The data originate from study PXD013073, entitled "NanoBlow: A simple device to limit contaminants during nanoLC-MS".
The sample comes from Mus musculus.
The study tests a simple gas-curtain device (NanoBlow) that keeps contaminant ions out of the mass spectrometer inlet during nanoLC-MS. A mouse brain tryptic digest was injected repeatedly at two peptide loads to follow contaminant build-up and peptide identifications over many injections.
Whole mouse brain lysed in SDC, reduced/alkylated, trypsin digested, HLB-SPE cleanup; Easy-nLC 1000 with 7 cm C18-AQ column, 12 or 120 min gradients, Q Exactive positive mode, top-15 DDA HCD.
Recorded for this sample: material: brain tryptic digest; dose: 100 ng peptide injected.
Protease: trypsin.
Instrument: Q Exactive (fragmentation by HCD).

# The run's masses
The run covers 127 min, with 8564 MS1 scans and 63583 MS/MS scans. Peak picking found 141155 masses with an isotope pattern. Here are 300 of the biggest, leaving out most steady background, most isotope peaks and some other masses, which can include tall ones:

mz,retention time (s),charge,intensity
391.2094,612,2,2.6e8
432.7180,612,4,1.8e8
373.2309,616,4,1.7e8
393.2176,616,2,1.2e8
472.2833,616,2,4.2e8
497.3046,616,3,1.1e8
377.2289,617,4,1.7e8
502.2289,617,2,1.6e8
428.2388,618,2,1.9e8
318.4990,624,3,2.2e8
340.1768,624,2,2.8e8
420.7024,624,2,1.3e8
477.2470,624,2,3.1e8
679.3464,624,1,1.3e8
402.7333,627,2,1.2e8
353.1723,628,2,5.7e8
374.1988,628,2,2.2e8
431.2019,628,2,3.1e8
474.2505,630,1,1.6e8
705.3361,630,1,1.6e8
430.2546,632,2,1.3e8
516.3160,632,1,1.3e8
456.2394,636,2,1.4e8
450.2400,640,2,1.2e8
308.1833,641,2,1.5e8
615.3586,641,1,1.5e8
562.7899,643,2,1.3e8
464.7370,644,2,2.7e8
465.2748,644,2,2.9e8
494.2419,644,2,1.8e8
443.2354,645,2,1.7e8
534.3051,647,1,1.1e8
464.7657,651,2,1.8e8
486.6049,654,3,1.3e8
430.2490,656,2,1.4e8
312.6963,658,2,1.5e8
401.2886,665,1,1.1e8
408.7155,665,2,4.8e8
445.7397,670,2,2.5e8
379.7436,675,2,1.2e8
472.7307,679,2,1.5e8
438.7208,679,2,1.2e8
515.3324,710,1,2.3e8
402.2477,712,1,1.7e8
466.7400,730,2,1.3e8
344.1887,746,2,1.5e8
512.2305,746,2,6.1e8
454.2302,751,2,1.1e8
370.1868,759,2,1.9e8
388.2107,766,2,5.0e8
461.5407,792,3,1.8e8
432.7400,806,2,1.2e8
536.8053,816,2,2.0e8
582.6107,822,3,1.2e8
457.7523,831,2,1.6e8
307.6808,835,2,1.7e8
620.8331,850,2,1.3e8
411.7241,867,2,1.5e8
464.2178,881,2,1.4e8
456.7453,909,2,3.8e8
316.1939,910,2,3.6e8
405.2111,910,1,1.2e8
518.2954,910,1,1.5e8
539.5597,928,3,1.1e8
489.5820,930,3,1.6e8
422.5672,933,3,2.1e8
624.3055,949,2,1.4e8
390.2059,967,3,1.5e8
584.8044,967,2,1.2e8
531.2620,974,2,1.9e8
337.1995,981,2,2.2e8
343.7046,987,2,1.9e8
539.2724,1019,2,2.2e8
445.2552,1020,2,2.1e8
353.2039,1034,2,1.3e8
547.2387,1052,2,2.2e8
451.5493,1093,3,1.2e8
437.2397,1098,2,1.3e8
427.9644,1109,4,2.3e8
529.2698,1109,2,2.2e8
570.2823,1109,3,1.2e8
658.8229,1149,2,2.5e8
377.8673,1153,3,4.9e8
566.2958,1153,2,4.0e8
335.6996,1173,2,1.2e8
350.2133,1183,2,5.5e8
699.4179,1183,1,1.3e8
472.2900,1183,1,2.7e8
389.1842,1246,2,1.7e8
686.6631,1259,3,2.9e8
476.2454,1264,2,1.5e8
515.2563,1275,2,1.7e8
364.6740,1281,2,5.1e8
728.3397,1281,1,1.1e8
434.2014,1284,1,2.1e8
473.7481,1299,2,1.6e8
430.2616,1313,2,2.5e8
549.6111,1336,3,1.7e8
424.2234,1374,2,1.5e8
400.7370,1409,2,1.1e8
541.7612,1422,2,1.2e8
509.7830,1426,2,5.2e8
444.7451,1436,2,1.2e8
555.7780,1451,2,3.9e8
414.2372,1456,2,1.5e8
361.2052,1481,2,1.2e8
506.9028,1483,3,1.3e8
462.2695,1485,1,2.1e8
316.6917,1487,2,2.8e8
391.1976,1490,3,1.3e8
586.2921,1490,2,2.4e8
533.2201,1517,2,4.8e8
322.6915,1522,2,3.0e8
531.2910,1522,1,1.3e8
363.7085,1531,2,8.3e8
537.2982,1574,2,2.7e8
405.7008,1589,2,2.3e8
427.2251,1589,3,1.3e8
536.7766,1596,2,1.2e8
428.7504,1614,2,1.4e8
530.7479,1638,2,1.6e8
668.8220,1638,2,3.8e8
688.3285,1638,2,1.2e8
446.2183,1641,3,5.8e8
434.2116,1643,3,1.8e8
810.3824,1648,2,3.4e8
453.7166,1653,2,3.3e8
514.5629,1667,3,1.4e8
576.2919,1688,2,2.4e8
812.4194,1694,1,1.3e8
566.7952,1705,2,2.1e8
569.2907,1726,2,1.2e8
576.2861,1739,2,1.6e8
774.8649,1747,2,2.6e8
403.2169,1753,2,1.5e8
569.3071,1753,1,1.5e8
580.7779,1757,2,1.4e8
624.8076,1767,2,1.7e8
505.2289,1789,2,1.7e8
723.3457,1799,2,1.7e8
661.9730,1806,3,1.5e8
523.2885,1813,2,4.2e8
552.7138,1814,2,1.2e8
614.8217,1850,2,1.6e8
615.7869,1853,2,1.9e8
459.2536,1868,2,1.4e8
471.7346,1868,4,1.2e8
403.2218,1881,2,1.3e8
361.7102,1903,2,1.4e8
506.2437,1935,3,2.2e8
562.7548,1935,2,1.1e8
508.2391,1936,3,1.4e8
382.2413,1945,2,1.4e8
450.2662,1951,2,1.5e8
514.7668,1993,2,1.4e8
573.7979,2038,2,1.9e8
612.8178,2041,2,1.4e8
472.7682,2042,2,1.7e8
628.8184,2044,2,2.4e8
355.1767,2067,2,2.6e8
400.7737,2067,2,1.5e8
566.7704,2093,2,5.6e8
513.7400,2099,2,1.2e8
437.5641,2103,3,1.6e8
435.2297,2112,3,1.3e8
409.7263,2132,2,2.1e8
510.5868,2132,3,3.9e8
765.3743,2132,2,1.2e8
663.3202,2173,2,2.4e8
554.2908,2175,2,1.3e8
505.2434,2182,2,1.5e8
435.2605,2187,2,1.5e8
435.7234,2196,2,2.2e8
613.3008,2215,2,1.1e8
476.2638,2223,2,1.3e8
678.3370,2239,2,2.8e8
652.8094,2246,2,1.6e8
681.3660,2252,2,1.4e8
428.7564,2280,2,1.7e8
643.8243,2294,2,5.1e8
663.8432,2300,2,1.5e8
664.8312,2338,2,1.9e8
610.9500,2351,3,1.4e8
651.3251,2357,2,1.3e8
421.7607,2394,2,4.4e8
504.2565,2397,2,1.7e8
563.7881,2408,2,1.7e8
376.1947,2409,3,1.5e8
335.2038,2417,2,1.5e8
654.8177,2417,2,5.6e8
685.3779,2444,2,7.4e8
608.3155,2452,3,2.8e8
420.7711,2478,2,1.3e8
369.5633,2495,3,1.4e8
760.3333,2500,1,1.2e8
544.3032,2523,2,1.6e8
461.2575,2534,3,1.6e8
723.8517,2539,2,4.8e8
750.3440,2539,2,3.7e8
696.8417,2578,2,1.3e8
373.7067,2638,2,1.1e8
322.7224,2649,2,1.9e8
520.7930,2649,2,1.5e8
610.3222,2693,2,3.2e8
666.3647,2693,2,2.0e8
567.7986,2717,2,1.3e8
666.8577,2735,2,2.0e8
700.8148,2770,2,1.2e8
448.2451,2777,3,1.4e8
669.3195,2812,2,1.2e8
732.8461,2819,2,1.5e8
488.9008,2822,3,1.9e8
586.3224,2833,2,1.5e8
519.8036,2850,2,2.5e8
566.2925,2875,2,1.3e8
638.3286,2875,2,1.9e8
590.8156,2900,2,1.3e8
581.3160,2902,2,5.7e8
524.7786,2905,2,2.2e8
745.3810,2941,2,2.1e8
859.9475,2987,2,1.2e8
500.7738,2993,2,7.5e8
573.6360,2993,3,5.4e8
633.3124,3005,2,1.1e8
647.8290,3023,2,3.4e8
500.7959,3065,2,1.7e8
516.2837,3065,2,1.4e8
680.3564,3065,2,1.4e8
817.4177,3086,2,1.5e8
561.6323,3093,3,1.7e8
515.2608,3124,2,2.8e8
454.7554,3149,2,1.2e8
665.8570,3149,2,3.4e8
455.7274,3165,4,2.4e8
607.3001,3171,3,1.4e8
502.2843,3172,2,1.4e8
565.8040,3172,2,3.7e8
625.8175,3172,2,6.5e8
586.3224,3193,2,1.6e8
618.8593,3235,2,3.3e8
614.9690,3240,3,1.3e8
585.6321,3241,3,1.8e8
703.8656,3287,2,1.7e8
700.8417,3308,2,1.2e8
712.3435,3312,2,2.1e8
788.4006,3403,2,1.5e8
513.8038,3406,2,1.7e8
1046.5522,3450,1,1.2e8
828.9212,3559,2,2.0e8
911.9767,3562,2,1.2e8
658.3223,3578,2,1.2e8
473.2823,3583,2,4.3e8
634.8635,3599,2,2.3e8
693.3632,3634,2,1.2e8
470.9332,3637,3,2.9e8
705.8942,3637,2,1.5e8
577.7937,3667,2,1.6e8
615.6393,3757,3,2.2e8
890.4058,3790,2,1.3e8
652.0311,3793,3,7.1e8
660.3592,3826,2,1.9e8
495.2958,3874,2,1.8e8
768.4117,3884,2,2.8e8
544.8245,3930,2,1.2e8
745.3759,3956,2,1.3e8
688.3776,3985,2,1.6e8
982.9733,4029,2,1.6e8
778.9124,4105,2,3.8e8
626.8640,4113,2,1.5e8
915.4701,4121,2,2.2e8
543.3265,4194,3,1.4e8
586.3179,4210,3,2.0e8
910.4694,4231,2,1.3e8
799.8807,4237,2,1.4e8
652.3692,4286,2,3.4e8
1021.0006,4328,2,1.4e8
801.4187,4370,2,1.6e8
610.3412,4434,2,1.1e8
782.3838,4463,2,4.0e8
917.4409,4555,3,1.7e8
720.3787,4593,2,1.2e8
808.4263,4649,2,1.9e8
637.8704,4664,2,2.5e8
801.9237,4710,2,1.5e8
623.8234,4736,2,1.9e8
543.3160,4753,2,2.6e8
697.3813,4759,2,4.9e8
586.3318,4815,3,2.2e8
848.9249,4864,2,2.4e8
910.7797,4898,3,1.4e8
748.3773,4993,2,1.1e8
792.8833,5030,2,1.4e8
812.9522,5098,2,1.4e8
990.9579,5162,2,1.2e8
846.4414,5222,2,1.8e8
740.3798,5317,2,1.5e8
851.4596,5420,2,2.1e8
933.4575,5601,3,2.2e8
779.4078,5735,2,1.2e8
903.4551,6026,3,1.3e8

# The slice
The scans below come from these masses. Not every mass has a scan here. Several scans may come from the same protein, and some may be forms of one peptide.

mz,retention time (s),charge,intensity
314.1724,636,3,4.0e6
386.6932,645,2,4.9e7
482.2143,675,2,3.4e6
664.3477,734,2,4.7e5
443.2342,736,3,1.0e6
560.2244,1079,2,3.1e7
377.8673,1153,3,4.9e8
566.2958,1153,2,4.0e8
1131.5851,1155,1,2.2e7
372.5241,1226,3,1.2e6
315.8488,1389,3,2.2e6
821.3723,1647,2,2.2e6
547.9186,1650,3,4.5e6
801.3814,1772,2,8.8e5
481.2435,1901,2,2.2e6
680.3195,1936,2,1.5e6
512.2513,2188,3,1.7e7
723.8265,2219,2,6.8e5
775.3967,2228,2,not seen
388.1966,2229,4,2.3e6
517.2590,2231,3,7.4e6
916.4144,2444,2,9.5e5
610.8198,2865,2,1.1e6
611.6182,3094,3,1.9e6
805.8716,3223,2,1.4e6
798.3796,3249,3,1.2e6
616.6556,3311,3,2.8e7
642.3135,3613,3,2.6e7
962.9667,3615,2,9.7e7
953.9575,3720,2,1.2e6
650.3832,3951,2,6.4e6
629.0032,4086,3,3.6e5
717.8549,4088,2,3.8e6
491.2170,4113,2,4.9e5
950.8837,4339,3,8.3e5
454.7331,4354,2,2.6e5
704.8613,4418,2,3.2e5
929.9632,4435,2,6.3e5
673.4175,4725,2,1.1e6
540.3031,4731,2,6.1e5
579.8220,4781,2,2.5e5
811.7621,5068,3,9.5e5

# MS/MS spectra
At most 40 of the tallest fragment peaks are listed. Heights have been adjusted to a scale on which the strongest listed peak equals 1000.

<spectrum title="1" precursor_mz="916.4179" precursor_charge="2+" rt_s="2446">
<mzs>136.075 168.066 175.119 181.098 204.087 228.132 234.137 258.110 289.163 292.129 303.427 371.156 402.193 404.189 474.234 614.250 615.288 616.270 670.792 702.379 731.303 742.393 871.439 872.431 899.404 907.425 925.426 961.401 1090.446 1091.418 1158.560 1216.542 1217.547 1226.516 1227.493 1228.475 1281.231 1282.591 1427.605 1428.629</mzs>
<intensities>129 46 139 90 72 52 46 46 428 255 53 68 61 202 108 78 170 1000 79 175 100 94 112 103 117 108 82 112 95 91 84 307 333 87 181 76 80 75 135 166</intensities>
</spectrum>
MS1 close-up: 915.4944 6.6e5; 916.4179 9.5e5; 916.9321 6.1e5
Likeliest peptide: YQLSIHETEDPN[Deamidated]DNR (0.98)
Ion assignments: {"175.12": "y1+", "289.16": "y2+", "404.19": "y3+", "616.27": "y5+", "731.30": "y6+", "961.40": "y8+", "1090.45": "y9+", "1227.49": "y10+", "614.25": "y10++", "670.79": "y11++", "1427.61": "y12+", "292.13": "b2+", "742.39": "b6+", "871.44": "b7+", "1216.54": "b10+", "1428.63": "b12+", "474.23": "b4-H2O+", "136.08": "imm. Y", "1217.55": "b10+ isotope"}

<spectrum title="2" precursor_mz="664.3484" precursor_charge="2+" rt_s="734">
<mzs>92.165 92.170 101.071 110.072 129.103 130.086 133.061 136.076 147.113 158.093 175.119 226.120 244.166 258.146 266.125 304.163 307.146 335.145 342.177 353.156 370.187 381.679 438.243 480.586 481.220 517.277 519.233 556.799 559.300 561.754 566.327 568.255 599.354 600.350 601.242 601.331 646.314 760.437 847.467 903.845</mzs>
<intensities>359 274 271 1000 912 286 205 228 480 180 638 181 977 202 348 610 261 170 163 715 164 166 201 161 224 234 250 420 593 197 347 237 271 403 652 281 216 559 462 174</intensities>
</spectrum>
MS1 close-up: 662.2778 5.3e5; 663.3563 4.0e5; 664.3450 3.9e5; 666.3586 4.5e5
Likeliest peptide: SQHQSPPPPQPK (0.99)
Ion assignments: {"147.11": "y1+", "244.17": "y2+", "566.33": "y5+", "760.44": "y7+", "847.47": "y8+", "556.80": "y10++", "353.16": "b3+", "481.22": "b4+", "568.26": "b5+", "381.68": "b7++", "129.10": "y1-H2O+", "130.09": "y1-NH3+", "335.15": "b3-H2O+", "226.12": "PQ internal", "266.13": "QH internal", "517.28": "PPPPQ internal", "101.07": "imm. Q", "110.07": "imm. H"}

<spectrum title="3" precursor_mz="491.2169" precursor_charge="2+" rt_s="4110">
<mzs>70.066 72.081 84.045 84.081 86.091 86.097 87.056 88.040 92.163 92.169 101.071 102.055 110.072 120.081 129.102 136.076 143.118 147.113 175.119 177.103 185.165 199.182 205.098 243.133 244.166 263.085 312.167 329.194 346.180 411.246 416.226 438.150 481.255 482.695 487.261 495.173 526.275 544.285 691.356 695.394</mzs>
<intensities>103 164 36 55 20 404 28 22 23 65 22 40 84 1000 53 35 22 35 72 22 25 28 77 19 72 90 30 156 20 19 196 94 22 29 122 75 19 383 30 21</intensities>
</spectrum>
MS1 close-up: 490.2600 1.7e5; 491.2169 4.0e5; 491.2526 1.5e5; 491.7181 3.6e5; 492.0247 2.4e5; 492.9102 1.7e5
Likeliest peptide: C[Pyro-carbamidomethyl]FFGASPGR (0.75)
Ion assignments: {"175.12": "y1+", "329.19": "y3+", "416.23": "y4+", "487.26": "y5+", "544.29": "y6+", "691.36": "y7+", "346.18": "y7++", "438.15": "b3+", "495.17": "b4+", "312.17": "y3-NH3+", "526.28": "y6-H2O+", "263.09": "a2+", "177.10": "FG-CO internal", "205.10": "FG internal", "70.07": "imm. P", "120.08": "imm. F"}

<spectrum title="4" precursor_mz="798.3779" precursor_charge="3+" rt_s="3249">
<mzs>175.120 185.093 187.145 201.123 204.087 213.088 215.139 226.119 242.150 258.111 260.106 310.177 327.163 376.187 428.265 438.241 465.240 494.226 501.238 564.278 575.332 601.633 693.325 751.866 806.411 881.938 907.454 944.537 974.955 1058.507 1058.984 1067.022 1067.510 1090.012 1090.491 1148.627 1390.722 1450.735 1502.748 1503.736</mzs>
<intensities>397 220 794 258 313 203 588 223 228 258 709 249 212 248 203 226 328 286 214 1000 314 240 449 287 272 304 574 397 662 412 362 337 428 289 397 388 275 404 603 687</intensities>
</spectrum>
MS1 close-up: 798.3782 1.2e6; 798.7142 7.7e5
Likeliest peptide: MQQENMKPQ[Deamidated]EQLTLEPYER (0.50); or MQQENMKPQEQ[Deamidated]LTLEPYER (0.35)
The doubt is over which residue is modified.
Ion assignments, taking the likeliest candidate: {"175.12": "y1+", "564.28": "y4+", "693.33": "y5+", "806.41": "y6+", "907.45": "y7+", "1503.74": "y12+", "881.94": "y14++", "1067.51": "y17++", "260.11": "b2+", "494.23": "b8++", "1058.51": "y17-H2O++"}

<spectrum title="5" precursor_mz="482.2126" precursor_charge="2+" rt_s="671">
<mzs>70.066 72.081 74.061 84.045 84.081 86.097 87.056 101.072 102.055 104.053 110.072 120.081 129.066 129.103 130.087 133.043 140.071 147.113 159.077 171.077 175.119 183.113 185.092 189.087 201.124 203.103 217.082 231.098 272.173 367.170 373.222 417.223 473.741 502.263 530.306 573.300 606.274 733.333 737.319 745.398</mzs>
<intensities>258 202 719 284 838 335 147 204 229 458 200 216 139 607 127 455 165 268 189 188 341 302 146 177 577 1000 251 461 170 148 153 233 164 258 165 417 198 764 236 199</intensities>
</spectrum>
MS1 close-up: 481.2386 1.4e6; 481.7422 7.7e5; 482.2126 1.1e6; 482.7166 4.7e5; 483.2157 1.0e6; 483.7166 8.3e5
Likeliest peptide: TEC[Carbamidomethyl]AETPR (0.99)
Ion assignments: {"175.12": "y1+", "272.17": "y2+", "373.22": "y3+", "502.26": "y4+", "573.30": "y5+", "733.33": "y6+", "367.17": "y6++", "231.10": "b2+", "74.06": "a1+", "203.10": "a2+", "70.07": "imm. P", "84.05": "imm. E-H2O", "102.06": "imm. E", "133.04": "imm. C(cam)"}

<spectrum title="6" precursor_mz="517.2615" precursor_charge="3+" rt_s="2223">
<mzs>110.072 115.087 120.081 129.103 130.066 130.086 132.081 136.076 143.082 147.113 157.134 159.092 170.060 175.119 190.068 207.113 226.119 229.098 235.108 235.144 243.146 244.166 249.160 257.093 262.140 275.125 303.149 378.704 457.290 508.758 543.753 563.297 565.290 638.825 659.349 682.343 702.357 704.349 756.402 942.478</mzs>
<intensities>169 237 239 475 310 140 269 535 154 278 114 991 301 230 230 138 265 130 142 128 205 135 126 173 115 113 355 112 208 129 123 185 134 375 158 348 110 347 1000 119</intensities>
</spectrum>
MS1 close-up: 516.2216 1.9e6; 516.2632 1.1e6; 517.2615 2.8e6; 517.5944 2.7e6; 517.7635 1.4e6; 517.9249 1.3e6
Likeliest peptide: WSFMNKPSDGRPK (0.99)
Ion assignments: {"147.11": "y1+", "244.17": "y2+", "457.29": "y4+", "659.35": "y6+", "756.40": "y7+", "378.70": "y7++", "565.29": "y10++", "638.83": "y11++", "682.34": "y12++", "129.10": "y1-H2O+", "130.09": "y1-NH3+", "207.11": "SF-CO internal", "235.11": "SF internal", "243.15": "NK internal", "120.08": "imm. F", "159.09": "imm. W"}

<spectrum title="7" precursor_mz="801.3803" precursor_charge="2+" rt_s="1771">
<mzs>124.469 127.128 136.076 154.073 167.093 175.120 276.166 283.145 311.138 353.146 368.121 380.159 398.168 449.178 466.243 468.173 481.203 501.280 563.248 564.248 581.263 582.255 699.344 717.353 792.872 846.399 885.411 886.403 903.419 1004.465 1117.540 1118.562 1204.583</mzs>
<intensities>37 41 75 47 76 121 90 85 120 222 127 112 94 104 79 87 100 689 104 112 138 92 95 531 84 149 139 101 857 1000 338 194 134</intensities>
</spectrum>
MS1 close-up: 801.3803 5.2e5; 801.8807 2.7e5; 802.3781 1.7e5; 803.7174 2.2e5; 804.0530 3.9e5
Likeliest peptide: VD[Dehydrated]NSSLTGESEPQTR (0.85)
Ion assignments: {"175.12": "y1+", "276.17": "y2+", "501.28": "y4+", "717.35": "y6+", "846.40": "y7+", "903.42": "y8+", "1004.47": "y9+", "1117.54": "y10+", "1204.58": "y11+", "311.14": "b3+", "398.17": "b4+", "886.40": "y8-NH3+", "380.16": "b4-H2O+", "468.17": "b5-NH3+", "581.26": "b6-NH3+", "283.15": "a3+", "792.87": "parent-NH3++"}

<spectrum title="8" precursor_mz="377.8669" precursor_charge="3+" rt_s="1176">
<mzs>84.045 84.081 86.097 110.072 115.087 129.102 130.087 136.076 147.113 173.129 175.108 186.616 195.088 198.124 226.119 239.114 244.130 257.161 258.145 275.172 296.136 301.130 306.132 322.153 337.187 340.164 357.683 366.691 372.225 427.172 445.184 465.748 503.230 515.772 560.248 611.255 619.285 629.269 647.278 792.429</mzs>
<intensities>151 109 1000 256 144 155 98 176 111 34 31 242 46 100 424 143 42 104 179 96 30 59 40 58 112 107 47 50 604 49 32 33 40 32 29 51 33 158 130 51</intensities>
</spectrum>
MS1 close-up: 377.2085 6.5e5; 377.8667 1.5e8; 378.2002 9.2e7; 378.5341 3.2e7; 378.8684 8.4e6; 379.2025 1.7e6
Likeliest peptide: TTHYGSLPQK (0.99)
Ion assignments: {"147.11": "y1+", "275.17": "y2+", "372.23": "y3+", "186.62": "y3++", "792.43": "y7+", "515.77": "y9++", "340.16": "b3+", "503.23": "b4+", "560.25": "b5+", "647.28": "b6+", "129.10": "y1-H2O+", "130.09": "y1-NH3+", "257.16": "y2-H2O+", "258.15": "y2-NH3+", "322.15": "b3-H2O+", "629.27": "b6-H2O+", "175.11": "a2+", "619.29": "a6+", "198.12": "PQ-CO internal", "226.12": "PQ internal", "239.11": "TH internal", "301.13": "HY internal", "445.18": "HYGS internal", "84.05": "imm. Q-NH3", "84.08": "imm. K-NH3", "86.10": "imm. L/I", "110.07": "imm. H", "136.08": "imm. Y"}

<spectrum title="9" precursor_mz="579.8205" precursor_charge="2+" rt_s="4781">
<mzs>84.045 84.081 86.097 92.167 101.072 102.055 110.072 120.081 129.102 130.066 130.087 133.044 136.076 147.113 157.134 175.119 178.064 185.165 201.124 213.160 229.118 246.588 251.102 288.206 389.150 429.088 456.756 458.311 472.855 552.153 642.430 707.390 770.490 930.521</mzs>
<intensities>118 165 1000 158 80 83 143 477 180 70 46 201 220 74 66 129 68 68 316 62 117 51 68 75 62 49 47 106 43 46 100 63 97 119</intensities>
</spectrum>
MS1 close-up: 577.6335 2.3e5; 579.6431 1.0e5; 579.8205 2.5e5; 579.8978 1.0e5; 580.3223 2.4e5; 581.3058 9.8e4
Likeliest peptide: DLC[Carbamidomethyl]QALAVLR (0.99)
Ion assignments: {"175.12": "y1+", "288.21": "y2+", "458.31": "y4+", "642.43": "y6+", "770.49": "y7+", "930.52": "y8+", "229.12": "b2+", "389.15": "b3+", "201.12": "a2+", "185.17": "VL-CO internal", "213.16": "VL internal", "84.05": "imm. Q-NH3", "86.10": "imm. L/I", "101.07": "imm. Q", "133.04": "imm. C(cam)"}

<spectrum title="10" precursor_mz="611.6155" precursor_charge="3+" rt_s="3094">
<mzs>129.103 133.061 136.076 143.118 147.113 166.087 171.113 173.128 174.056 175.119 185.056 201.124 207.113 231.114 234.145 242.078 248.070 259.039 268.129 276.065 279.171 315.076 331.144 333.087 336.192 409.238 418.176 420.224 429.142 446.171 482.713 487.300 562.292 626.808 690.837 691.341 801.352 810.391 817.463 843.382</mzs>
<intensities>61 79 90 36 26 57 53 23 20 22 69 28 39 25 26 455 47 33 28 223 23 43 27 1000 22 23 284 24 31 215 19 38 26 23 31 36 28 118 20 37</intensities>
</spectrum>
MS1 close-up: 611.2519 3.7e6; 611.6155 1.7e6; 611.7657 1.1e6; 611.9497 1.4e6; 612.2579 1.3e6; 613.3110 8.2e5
Likeliest peptide: FSW[Dioxidation]GAEGQKPGFGYGGR (0.40)
Ion assignments: {"175.12": "y1+", "810.39": "y8+", "562.29": "y11++", "626.81": "y12++", "690.84": "y14++", "843.38": "y16++", "801.35": "b15++", "207.11": "a2+", "136.08": "imm. Y", "691.34": "y14++ isotope"}

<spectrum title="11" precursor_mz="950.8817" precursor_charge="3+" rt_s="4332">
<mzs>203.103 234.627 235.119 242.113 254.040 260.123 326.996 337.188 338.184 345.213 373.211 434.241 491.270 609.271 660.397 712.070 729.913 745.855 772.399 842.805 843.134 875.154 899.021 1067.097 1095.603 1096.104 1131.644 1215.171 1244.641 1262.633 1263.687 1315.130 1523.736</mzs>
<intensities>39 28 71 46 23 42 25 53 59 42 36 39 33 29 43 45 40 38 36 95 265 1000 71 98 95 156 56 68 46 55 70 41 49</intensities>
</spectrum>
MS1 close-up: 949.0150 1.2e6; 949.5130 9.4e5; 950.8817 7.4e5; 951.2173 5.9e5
Likeliest peptide: LLPPPAAGPPAAPAAVPPAAVPARPTAPASR at M+1 (0.60)
Ion assignments: {"729.91": "y15++", "899.02": "y19++", "1067.10": "y23++", "1095.60": "y24++", "1215.17": "y27++", "1263.69": "y28++", "842.81": "y28+++", "875.15": "y29+++", "660.40": "b7+", "843.13": "y28+++ isotope", "1096.10": "y24++ isotope"}

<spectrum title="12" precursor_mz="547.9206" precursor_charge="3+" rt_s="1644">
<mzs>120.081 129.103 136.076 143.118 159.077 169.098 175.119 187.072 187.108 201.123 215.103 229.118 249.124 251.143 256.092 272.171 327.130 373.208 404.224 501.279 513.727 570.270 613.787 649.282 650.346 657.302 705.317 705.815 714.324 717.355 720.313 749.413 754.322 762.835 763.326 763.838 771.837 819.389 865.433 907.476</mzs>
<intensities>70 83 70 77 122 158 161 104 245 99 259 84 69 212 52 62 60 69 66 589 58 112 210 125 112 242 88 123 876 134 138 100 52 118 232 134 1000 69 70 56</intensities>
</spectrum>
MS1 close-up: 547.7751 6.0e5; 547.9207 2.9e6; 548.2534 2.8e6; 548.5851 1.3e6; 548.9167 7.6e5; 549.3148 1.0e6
Likeliest peptide: VDNSSLTGESEPQTR with a sodium ion in place of a proton (+21.982 Da); the site is not settled (0.90)
Ion assignments: {"175.12": "y1+", "404.22": "y3+", "501.28": "y4+", "251.14": "y4++", "513.73": "y9++", "570.27": "y10++", "613.79": "y11++", "657.30": "y12++", "714.32": "y13++", "771.84": "y14++", "215.10": "b2+", "705.32": "y13-H2O++", "705.82": "y13-NH3++", "762.84": "y14-H2O++", "763.33": "y14-NH3++", "187.11": "a2+", "159.08": "TG internal", "201.12": "SL internal"}

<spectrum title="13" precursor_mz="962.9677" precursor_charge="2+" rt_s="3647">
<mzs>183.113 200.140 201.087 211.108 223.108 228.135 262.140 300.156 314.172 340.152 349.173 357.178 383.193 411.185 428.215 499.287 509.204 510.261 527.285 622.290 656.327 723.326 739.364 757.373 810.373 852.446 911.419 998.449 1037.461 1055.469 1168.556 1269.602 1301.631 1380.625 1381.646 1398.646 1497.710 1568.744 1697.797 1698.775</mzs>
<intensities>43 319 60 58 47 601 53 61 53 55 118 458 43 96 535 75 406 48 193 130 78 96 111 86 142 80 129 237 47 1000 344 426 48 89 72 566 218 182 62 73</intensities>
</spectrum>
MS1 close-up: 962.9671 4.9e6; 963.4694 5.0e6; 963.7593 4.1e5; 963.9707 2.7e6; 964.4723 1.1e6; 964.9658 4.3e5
Likeliest peptide: NLEAVETLGSTSTIC[Carbamidomethyl]SDK (0.99)
Ion assignments: {"262.14": "y2+", "349.17": "y3+", "509.20": "y4+", "622.29": "y5+", "810.37": "y7+", "911.42": "y8+", "998.45": "y9+", "1055.47": "y10+", "1168.56": "y11+", "1269.60": "y12+", "1398.65": "y13+", "1497.71": "y14+", "1568.74": "y15+", "1697.80": "y16+", "228.14": "b2+", "357.18": "b3+", "428.22": "b4+", "527.29": "b5+", "656.33": "b6+", "757.37": "b7+", "1037.46": "y10-H2O+", "1380.63": "y13-H2O+", "211.11": "b2-NH3+", "340.15": "b3-NH3+", "411.19": "b4-NH3+", "510.26": "b5-NH3+", "739.36": "b7-H2O+", "852.45": "b8-H2O+", "200.14": "a2+", "499.29": "a5+", "201.09": "EA internal", "300.16": "EAV internal", "314.17": "LEA internal"}

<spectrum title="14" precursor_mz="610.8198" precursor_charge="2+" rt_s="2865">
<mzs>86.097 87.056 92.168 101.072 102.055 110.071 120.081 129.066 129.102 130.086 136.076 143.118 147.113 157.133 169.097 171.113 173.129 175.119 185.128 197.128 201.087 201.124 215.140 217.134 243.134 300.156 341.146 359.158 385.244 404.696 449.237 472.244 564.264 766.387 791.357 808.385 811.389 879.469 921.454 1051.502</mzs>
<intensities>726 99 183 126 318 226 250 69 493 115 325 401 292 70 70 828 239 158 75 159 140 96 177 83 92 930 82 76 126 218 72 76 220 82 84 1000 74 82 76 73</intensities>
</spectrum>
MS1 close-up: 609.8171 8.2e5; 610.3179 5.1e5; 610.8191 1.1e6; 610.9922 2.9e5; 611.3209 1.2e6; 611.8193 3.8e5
Likeliest peptide: VAEIPFN[Deamidated]STNK (0.90); or VAEIPFNSTN[Deamidated]K (0.05)
The doubt is over which residue is modified.
Ion assignments, taking the likeliest candidate: {"147.11": "y1+", "449.24": "y4+", "564.26": "y5+", "808.39": "y7+", "404.70": "y7++", "171.11": "b2+", "300.16": "b3+", "129.10": "y1-H2O+", "130.09": "y1-NH3+", "791.36": "y7-NH3+", "143.12": "a2+", "201.09": "AE internal", "215.14": "EI-CO internal", "243.13": "EI internal", "86.10": "imm. L/I", "87.06": "imm. N", "102.06": "imm. E", "120.08": "imm. F"}

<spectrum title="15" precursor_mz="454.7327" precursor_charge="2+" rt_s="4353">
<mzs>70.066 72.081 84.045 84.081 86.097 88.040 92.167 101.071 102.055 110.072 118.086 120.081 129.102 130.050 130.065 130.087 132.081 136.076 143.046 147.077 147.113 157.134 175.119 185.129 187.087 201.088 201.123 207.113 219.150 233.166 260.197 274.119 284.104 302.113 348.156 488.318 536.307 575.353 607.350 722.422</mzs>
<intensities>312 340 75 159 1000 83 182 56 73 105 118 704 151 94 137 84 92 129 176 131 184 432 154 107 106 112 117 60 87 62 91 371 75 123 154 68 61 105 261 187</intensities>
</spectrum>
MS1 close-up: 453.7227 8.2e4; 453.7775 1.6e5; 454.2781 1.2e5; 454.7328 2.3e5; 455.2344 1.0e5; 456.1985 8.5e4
Likeliest peptide: DWAEFLK (0.95)
Ion assignments: {"147.11": "y1+", "260.20": "y2+", "536.31": "y4+", "607.35": "y5+", "302.11": "b2+", "129.10": "y1-H2O+", "130.09": "y1-NH3+", "284.10": "b2-H2O+", "88.04": "a1+", "274.12": "a2+", "201.09": "AE internal", "348.16": "AEF internal", "84.05": "imm. E-H2O", "84.08": "imm. K-NH3", "86.10": "imm. L/I", "102.06": "imm. E", "120.08": "imm. F"}

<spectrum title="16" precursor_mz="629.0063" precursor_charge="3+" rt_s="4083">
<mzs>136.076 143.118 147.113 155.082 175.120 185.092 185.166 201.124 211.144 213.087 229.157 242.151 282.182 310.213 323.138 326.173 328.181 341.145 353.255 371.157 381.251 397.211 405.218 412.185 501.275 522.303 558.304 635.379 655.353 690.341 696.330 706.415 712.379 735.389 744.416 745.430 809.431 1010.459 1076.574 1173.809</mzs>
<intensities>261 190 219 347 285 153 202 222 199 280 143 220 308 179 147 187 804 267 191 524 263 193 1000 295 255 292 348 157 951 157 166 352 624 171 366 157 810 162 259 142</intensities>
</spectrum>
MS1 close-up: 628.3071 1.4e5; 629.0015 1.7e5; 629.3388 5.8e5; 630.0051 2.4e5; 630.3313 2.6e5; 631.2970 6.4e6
Likeliest peptide: APLVPDIPSADPGPGPAASR (0.90)
Ion assignments: {"175.12": "y1+", "501.28": "y5+", "558.30": "y6+", "655.35": "y7+", "328.18": "y7++", "712.38": "y8+", "809.43": "y9+", "405.22": "y9++", "282.18": "b3+", "381.25": "b4+", "706.42": "b7+", "1076.57": "b11+", "353.26": "a4+", "155.08": "PG internal", "185.09": "PS internal", "211.14": "PL internal", "213.09": "PD internal", "310.21": "PLV internal", "326.17": "PDI internal", "341.15": "ADPG internal", "371.16": "PSAD internal", "635.38": "PLVPDI internal"}

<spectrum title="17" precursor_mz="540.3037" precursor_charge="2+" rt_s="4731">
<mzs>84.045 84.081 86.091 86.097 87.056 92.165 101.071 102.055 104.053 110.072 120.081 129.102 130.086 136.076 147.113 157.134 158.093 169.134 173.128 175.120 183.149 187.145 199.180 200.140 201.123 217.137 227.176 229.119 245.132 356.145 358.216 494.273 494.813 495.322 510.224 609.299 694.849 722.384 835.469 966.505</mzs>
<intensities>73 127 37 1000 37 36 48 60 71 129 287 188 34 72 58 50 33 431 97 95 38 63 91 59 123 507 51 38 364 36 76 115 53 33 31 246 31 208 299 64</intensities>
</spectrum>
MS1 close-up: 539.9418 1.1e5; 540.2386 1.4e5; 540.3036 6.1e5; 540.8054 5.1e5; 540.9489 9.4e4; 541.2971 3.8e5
Likeliest peptide: LMLLDATFR (0.99)
Ion assignments: {"175.12": "y1+", "494.27": "y4+", "609.30": "y5+", "722.38": "y6+", "835.47": "y7+", "966.51": "y8+", "245.13": "b2+", "358.22": "b3+", "158.09": "y1-NH3+", "217.14": "a2+", "199.18": "LL-CO internal", "201.12": "LD-CO internal", "227.18": "LL internal", "229.12": "LD internal", "86.10": "imm. L/I", "104.05": "imm. M", "120.08": "imm. F"}

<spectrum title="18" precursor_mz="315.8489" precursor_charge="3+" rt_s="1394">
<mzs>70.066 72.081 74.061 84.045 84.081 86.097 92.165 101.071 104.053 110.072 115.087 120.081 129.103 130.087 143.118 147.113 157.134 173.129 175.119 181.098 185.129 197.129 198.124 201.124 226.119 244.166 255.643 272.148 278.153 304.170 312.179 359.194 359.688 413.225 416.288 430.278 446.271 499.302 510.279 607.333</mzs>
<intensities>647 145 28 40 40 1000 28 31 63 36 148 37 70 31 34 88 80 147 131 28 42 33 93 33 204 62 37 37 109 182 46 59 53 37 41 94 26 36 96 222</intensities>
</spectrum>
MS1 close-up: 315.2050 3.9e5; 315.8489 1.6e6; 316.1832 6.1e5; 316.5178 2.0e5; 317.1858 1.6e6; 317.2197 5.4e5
Likeliest peptide: LPQPPTHR (0.99)
Ion assignments: {"175.12": "y1+", "312.18": "y2+", "413.23": "y3+", "510.28": "y4+", "255.64": "y4++", "607.33": "y5+", "304.17": "y5++", "278.15": "y7+++", "359.19": "y6-H2O++", "359.69": "y6-NH3++", "198.12": "PQ-CO internal", "226.12": "PQ internal", "70.07": "imm. P", "74.06": "imm. T", "84.05": "imm. Q-NH3", "86.10": "imm. L/I", "101.07": "imm. Q", "110.07": "imm. H"}

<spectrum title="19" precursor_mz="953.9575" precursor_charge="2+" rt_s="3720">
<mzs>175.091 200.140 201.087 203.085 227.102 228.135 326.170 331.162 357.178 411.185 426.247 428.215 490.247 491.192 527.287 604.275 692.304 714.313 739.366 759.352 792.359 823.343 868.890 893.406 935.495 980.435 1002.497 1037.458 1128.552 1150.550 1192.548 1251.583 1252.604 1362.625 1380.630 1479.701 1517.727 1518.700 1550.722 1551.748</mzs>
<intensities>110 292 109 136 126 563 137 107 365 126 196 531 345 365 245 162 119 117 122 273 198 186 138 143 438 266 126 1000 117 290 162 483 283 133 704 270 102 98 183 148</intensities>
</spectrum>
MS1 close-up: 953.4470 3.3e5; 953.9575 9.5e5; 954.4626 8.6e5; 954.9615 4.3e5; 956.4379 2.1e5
Compared with scan 13, this peptide measures about 18.02 Da lighter. Recurring here: that scan's b2+, b3+, b4+ and b5+. Moved by the same mass: scan 13's y3+ to 331.16, y4+ to 491.19, y5+ to 604.28, y7+ to 792.36, y8+ to 893.41.
Likeliest peptide: NLEAVETLGSTSTIC[Carbamidomethyl]SD[Dehydrated]K (0.70); or NLEAVETLGSTSTIC[Carbamidomethyl]S[Dehydrated]DK (0.15)
The doubt is over which residue is modified.
Ion assignments, taking the likeliest candidate: {"331.16": "y3+", "491.19": "y4+", "604.28": "y5+", "792.36": "y7+", "893.41": "y8+", "980.44": "y9+", "1037.46": "y10+", "1150.55": "y11+", "1251.58": "y12+", "1380.63": "y13+", "1479.70": "y14+", "1550.72": "y15+", "228.14": "b2+", "357.18": "b3+", "428.22": "b4+", "527.29": "b5+", "227.10": "y2-NH3+", "1362.63": "y13-H2O+", "411.19": "b4-NH3+", "739.37": "b7-H2O+", "200.14": "a2+", "201.09": "EA internal"}

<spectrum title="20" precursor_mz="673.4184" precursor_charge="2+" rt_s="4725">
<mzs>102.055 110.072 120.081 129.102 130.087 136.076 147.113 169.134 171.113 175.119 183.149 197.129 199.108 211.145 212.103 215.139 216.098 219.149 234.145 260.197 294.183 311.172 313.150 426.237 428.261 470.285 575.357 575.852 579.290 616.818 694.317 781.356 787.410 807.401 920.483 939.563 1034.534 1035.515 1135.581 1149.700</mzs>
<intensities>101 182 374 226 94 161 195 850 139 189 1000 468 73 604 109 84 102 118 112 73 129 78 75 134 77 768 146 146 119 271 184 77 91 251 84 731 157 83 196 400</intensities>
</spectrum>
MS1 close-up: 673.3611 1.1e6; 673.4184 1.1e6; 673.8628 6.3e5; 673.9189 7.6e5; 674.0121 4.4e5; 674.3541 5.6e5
Likeliest peptide: PVPLPNVNAAILK (0.85)
Ion assignments: {"147.11": "y1+", "260.20": "y2+", "939.56": "y9+", "470.29": "y9++", "1149.70": "y11+", "575.36": "y11++", "197.13": "b2+", "294.18": "b3+", "129.10": "y1-H2O+", "130.09": "y1-NH3+", "169.13": "a2+", "183.15": "PL-CO internal", "211.15": "PL internal", "212.10": "PN internal", "311.17": "PNV internal"}

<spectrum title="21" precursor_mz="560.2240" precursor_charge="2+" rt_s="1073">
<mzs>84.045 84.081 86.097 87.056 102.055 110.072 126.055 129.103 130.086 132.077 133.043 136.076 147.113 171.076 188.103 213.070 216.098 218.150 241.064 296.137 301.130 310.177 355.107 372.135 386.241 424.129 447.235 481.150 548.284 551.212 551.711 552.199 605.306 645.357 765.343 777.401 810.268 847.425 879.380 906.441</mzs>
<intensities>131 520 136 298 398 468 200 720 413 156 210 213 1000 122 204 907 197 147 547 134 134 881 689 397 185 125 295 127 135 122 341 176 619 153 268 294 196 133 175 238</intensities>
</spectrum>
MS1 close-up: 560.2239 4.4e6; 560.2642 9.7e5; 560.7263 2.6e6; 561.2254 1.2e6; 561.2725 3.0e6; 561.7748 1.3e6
Likeliest peptide: C[Pyro-carbamidomethyl]PNC[Carbamidomethyl]GTHYK (0.75)
Ion assignments: {"147.11": "y1+", "310.18": "y2+", "447.24": "y3+", "548.28": "y4+", "605.31": "y5+", "765.34": "y6+", "879.38": "y7+", "241.06": "b2+", "355.11": "b3+", "810.27": "b7+", "129.10": "y1-H2O+", "130.09": "y1-NH3+", "213.07": "a2+", "551.21": "parent-H2O++", "551.71": "parent-NH3++", "296.14": "GTH internal", "301.13": "HY internal", "372.14": "PNC[Carbamidomethyl] internal", "84.08": "imm. K-NH3", "87.06": "imm. N", "110.07": "imm. H", "133.04": "imm. C(cam)", "136.08": "imm. Y"}

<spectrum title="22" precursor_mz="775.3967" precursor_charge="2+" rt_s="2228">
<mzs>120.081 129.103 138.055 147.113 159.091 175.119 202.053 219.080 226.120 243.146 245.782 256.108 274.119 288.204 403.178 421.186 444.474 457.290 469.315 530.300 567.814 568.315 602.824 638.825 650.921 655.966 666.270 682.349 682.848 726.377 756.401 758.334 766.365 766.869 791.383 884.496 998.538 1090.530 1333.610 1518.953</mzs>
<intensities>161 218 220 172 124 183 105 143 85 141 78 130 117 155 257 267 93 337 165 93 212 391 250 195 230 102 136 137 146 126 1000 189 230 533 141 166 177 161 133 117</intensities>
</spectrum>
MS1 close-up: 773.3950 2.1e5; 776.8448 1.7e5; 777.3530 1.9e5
The same neutral mass as scan 6, at another charge and at about the same time. Shared peaks include scan 6's y1+, y4+, y7+, y11++ and y12++.
Likeliest peptide: WSFMNKPSDGRPK (0.90)
Ion assignments: {"147.11": "y1+", "457.29": "y4+", "756.40": "y7+", "884.50": "y8+", "998.54": "y9+", "638.83": "y11++", "682.35": "y12++", "274.12": "b2+", "421.19": "b3+", "666.27": "b5+", "129.10": "y1-H2O+", "256.11": "b2-H2O+", "403.18": "b3-H2O+", "766.87": "parent-NH3++", "243.15": "NK internal", "120.08": "imm. F", "159.09": "imm. W", "682.85": "y12++ isotope"}

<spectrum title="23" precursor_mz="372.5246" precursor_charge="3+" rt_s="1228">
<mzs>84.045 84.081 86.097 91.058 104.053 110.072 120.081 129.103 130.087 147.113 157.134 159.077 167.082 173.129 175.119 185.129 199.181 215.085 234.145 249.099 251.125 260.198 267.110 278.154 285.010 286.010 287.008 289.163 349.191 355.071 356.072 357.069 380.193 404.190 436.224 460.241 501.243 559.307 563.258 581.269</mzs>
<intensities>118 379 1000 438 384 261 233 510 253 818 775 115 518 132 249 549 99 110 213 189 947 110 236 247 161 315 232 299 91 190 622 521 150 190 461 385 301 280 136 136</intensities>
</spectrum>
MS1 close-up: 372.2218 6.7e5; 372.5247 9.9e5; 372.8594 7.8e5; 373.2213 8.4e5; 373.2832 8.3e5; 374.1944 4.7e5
Likeliest peptide: EHINSVSAMK (0.99)
Ion assignments: {"147.11": "y1+", "278.15": "y2+", "349.19": "y3+", "436.22": "y4+", "267.11": "b2+", "380.19": "b3+", "581.27": "b5+", "129.10": "y1-H2O+", "130.09": "y1-NH3+", "249.10": "b2-H2O+", "563.26": "b5-H2O+", "84.05": "imm. E-H2O", "84.08": "imm. K-NH3", "86.10": "imm. L/I", "104.05": "imm. M", "110.07": "imm. H"}

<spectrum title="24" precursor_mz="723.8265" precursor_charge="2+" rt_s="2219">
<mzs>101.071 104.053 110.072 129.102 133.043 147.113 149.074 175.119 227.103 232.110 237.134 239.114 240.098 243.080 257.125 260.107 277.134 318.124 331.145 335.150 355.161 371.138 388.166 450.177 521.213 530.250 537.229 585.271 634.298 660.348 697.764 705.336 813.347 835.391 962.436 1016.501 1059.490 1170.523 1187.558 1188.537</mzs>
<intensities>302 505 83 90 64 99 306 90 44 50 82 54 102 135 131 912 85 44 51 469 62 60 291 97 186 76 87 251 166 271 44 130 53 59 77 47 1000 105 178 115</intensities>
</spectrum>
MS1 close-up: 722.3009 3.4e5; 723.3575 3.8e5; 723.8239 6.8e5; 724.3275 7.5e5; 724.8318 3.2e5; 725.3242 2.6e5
Likeliest peptide: MQQPEQALADC[Carbamidomethyl]R (0.99)
Ion assignments: {"175.12": "y1+", "335.15": "y2+", "450.18": "y3+", "521.21": "y4+", "634.30": "y5+", "705.34": "y6+", "962.44": "y8+", "1059.49": "y9+", "530.25": "y9++", "1187.56": "y10+", "260.11": "b2+", "388.17": "b3+", "318.12": "y2-NH3+", "1170.52": "y10-NH3+", "585.27": "y10-H2O++", "243.08": "b2-NH3+", "371.14": "b3-NH3+", "232.11": "a2+", "227.10": "PE internal", "257.13": "QQ internal", "355.16": "QPE internal", "101.07": "imm. Q", "104.05": "imm. M", "133.04": "imm. C(cam)"}

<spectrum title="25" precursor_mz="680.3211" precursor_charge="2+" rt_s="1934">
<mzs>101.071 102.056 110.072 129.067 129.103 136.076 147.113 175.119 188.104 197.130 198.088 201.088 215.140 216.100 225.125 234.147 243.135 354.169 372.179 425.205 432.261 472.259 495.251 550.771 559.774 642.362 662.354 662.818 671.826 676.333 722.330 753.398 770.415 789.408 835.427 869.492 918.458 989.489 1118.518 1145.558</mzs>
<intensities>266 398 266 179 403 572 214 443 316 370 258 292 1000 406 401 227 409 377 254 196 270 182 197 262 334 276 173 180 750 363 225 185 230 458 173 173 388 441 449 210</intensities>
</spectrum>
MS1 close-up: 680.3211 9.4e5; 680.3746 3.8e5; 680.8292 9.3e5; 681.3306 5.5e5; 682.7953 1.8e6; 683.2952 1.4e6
Likeliest peptide: NTDC[Carbamidomethyl]VQGLTHSK (0.99)
Ion assignments: {"147.11": "y1+", "234.15": "y2+", "472.26": "y4+", "642.36": "y6+", "770.42": "y7+", "869.49": "y8+", "216.10": "b2+", "129.10": "y1-H2O+", "753.40": "y7-NH3+", "198.09": "b2-H2O+", "188.10": "a2+", "101.07": "imm. Q", "110.07": "imm. H"}

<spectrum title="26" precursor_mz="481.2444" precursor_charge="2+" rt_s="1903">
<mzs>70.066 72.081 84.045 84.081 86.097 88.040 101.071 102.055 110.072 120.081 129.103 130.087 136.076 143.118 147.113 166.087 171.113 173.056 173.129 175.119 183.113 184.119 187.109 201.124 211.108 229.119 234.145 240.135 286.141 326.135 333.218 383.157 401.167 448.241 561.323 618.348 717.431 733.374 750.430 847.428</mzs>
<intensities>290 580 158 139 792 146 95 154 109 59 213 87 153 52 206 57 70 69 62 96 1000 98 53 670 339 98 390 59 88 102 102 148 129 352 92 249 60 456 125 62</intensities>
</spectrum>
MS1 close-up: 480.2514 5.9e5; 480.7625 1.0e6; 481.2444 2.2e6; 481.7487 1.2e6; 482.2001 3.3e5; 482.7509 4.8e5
Likeliest peptide: EVDGLDVSK (0.99)
Ion assignments: {"147.11": "y1+", "234.15": "y2+", "333.22": "y3+", "448.24": "y4+", "561.32": "y5+", "618.35": "y6+", "733.37": "y7+", "229.12": "b2+", "401.17": "b4+", "129.10": "y1-H2O+", "130.09": "y1-NH3+", "211.11": "b2-H2O+", "326.14": "b3-H2O+", "383.16": "b4-H2O+", "102.06": "a1+", "201.12": "a2+", "143.12": "GL-CO internal", "171.11": "GL internal", "173.06": "DG internal", "187.11": "VS internal", "286.14": "DGL internal", "72.08": "imm. V", "84.05": "imm. E-H2O", "84.08": "imm. K-NH3", "86.10": "imm. L/I", "88.04": "imm. D"}

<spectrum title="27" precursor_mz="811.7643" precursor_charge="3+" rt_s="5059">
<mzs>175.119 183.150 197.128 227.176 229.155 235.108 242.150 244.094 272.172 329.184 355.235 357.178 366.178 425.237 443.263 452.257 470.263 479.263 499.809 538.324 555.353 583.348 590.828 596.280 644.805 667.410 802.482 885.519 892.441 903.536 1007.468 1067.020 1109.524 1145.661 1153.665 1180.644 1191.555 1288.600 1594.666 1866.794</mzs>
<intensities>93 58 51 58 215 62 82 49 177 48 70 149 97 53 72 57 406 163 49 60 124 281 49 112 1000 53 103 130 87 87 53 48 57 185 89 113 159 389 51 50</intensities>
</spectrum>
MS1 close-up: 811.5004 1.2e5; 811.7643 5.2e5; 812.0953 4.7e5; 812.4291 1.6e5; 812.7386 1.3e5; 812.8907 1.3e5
Likeliest peptide: VEHLPLLTIEPPSDSSVELSDR (0.90)
Ion assignments: {"175.12": "y1+", "892.44": "y8+", "1007.47": "y9+", "1191.56": "y11+", "596.28": "y11++", "1288.60": "y12+", "644.81": "y12++", "366.18": "b3+", "479.26": "b4+", "802.48": "b7+", "903.54": "b8+", "1145.66": "b10+", "885.52": "b8-H2O+", "443.26": "b8-H2O++", "499.81": "b9-H2O++", "227.18": "LL internal"}

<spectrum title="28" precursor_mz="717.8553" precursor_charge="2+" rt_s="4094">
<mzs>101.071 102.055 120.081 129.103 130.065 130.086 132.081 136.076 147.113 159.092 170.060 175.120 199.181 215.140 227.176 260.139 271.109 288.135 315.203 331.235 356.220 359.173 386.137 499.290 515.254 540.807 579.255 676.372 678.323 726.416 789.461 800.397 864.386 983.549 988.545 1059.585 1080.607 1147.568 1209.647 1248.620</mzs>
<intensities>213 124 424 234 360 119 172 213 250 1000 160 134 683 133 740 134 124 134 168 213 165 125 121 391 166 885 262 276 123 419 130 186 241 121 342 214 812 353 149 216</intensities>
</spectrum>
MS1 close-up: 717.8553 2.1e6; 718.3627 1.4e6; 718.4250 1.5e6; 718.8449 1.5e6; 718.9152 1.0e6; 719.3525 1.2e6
Likeliest peptide: WTDENIDMVALK (0.99)
Ion assignments: {"147.11": "y1+", "331.24": "y3+", "676.37": "y6+", "789.46": "y7+", "1147.57": "y10+", "1248.62": "y11+", "288.14": "b2+", "129.10": "y1-H2O+", "130.09": "y1-NH3+", "260.14": "a2+", "102.06": "imm. E", "159.09": "imm. W"}
Probable second peptide in the scan: LLEPGSLGGIPSPAK/2 at m/z 718.42, with b2+ 227.18, y3+ 315.20, b3+ 356.22, y5+ 499.29, y8+ 726.42, y11+ 983.55, y12+ 1080.61, y13+ 1209.65

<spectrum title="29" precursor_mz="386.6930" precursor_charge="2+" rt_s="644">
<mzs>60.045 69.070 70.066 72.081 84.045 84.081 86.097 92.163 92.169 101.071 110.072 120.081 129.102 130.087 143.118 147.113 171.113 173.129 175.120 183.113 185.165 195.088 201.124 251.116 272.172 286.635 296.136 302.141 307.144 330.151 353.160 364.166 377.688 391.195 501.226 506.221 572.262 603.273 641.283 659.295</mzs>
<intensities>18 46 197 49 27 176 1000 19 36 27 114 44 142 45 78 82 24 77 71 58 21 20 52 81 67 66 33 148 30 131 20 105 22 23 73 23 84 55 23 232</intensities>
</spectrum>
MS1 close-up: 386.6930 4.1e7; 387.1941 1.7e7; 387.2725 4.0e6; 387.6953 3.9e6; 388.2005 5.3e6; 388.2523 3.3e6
Likeliest peptide: ISAHGC[Carbamidomethyl]K (0.99)
Ion assignments: {"147.11": "y1+", "307.14": "y2+", "364.17": "y3+", "501.23": "y4+", "251.12": "y4++", "572.26": "y5+", "286.64": "y5++", "659.30": "y6+", "330.15": "y6++", "201.12": "b2+", "129.10": "y1-H2O+", "130.09": "y1-NH3+", "641.28": "y6-H2O+", "183.11": "b2-H2O+", "173.13": "a2+", "377.69": "parent-H2O++", "195.09": "HG internal", "296.14": "SAH internal", "353.16": "SAHG internal", "60.05": "imm. S", "84.08": "imm. K-NH3", "86.10": "imm. L/I", "110.07": "imm. H"}

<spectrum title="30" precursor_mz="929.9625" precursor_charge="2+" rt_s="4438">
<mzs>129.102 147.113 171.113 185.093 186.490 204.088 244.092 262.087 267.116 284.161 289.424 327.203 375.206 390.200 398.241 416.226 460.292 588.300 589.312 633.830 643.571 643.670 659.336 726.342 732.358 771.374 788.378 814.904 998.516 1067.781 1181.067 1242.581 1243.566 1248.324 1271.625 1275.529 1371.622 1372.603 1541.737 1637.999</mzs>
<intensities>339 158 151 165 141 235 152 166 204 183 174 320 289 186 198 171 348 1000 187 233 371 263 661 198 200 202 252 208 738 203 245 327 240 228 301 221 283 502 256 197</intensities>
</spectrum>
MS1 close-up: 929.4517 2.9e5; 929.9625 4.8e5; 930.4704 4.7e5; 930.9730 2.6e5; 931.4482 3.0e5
Likeliest peptide: LGFGLEDEPLEAPTKEN (0.99)
Ion assignments: {"390.20": "y3+", "588.30": "y5+", "659.34": "y6+", "788.38": "y7+", "998.52": "y9+", "1242.58": "y11+", "1371.62": "y12+", "1541.74": "y14+", "771.37": "y14++", "171.11": "b2+", "375.21": "b4+", "732.36": "b7+", "1271.63": "b12+", "244.09": "y2-H2O+", "327.20": "PTK internal", "398.24": "APTK internal"}

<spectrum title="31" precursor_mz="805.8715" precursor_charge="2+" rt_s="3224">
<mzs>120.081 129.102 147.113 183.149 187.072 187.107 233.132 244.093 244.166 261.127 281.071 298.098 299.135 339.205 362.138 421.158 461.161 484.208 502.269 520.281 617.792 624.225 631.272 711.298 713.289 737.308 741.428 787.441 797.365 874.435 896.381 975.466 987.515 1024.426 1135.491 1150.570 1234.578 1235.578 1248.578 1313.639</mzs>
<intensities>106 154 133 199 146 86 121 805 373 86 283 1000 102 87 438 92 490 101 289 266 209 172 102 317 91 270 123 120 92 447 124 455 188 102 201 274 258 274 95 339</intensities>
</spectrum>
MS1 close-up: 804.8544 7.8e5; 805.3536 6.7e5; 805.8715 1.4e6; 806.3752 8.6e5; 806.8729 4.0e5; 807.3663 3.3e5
Likeliest peptide: C[Carbamidomethyl]HYYLPEEQFPK (0.99)
Ion assignments: {"147.11": "y1+", "244.17": "y2+", "874.44": "y7+", "987.52": "y8+", "1150.57": "y9+", "1313.64": "y10+", "298.10": "b2+", "461.16": "b3+", "624.23": "b4+", "737.31": "b5+", "129.10": "y1-H2O+", "502.27": "y4-NH3+", "484.21": "PEEQ internal", "631.27": "PEEQF internal", "120.08": "imm. F"}

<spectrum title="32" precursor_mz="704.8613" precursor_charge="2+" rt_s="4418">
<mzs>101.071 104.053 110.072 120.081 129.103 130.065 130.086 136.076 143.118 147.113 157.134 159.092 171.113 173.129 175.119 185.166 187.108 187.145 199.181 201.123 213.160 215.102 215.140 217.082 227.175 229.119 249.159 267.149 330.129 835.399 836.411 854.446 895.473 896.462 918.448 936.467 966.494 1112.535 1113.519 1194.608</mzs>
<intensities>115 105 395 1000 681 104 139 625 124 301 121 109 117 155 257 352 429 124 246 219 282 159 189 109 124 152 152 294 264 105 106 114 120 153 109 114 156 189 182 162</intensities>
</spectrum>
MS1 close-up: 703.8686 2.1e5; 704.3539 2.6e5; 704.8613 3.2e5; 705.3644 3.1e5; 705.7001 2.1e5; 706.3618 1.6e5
Likeliest peptide: DVDLAC[Carbamidomethyl]QTVLFK (0.90)
Ion assignments: {"147.11": "y1+", "895.47": "y7+", "966.49": "y8+", "1194.61": "y10+", "215.10": "b2+", "330.13": "b3+", "129.10": "y1-H2O+", "130.09": "y1-NH3+", "187.11": "a2+", "101.07": "imm. Q", "120.08": "imm. F"}

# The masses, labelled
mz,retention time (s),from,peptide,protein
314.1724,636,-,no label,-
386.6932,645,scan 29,ISAHGC[Carbamidomethyl]K,Atp1a3
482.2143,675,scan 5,TEC[Carbamidomethyl]AETPR,Ppp5c
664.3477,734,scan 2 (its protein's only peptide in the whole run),SQHQSPPPPQPK,Paip1 (rests on one peptide)
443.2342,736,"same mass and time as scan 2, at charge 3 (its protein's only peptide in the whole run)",SQHQSPPPPQPK,Paip1 (rests on one peptide)
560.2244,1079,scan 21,C[Pyro-carbamidomethyl]PNC[Carbamidomethyl]GTHYK (uncertain),"Cox5b, if the peptide is right"
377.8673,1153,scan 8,TTHYGSLPQK,Mbp (or a close relative)
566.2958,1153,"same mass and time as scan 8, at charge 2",TTHYGSLPQK,Mbp (or a close relative)
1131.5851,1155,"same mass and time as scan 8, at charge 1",TTHYGSLPQK,Mbp (or a close relative)
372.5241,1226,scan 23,EHINSVSAMK,Dync1h1
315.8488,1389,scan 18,LPQPPTHR,Dync1h1
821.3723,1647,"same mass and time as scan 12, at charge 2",VDNSSLTGESEPQTR with a sodium ion in place of a proton (+21.982 Da); the site is not settled,Atp1a3 (or a close relative)
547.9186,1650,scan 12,"VDNSSLTGESEPQTR and a sodium ion in place of a proton (+21.982 Da), position not fixed by the fragments",Atp1a3 (or a close relative)
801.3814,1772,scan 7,VD[Dehydrated]NSSLTGESEPQTR,Atp1a3 (or a close relative)
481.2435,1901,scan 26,EVDGLDVSK,Dync1h1
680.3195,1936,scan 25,NTDC[Carbamidomethyl]VQGLTHSK,Atp1a3
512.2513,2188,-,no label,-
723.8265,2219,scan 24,MQQPEQALADC[Carbamidomethyl]R,Stub1
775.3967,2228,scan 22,WSFMNKPSDGRPK,Ndufv1
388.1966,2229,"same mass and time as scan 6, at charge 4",WSFMNKPSDGRPK,Ndufv1
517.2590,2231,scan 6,WSFMNKPSDGRPK,Ndufv1
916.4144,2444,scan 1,YQLSIHETEDPN[Deamidated]DNR,Atp1a3
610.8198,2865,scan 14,VAEIPFN[Deamidated]STNK (site uncertain),Atp1a3 (or a close relative)
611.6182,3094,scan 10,FSW[Dioxidation]GAEGQKPGFGYGGR (only a guess),"Mbp (or a close relative), if the peptide is right"
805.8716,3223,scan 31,C[Carbamidomethyl]HYYLPEEQFPK,Atp1a3
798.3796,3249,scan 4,MQQENMKPQ[Deamidated]EQLTLEPYER (site uncertain),Fbl
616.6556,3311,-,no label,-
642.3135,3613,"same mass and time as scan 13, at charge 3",NLEAVETLGSTSTIC[Carbamidomethyl]SDK,Atp1a3 (or a close relative)
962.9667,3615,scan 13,NLEAVETLGSTSTIC[Carbamidomethyl]SDK,Atp1a3 (or a close relative)
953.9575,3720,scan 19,NLEAVETLGSTSTIC[Carbamidomethyl]SD[Dehydrated]K (site uncertain),Atp1a3 (or a close relative)
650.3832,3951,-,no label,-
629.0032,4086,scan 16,APLVPDIPSADPGPGPAASR,Necab2
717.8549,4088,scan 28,WTDENIDMVALK,Dync1h1
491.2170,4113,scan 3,C[Pyro-carbamidomethyl]FFGASPGR (uncertain),"Prkcg, if the peptide is right"
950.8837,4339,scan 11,LLPPPAAGPPAAPAAVPPAAVPARPTAPASR at M+1 (uncertain),"Sik3, if the peptide is right"
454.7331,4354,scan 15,DWAEFLK,Dnal1
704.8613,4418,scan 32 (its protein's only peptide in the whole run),DVDLAC[Carbamidomethyl]QTVLFK,Adgrb2 (rests on one peptide)
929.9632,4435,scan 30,LGFGLEDEPLEAPTKEN,Erlin2
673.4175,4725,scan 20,PVPLPNVNAAILK,Skp1
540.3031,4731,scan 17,LMLLDATFR,Nceh1
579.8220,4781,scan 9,DLC[Carbamidomethyl]QALAVLR,Sptbn4
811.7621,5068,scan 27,VEHLPLLTIEPPSDSSVELSDR,Iqsec1

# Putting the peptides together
- Scans 1, 7, 12, 13, 14, 19, 25, 29 and 31: 7 peptides of Sodium/potassium-transporting ATPase subunit alpha-3 (Atp1a3, Q6PIC6). These scans cover residues 46-57, 196-217, 350-367, 467-492 and 546-557 of its 1013 residues. 3 of the peptides could also come from a close relative.
- Scans 18, 23, 26 and 28: 4 peptides of Cytoplasmic dynein 1 heavy chain 1 (Dync1h1, Q9JHU4). These scans cover residues 530-538, 1497-1506, 2843-2854 and 3131-3138 of its 4644 residues.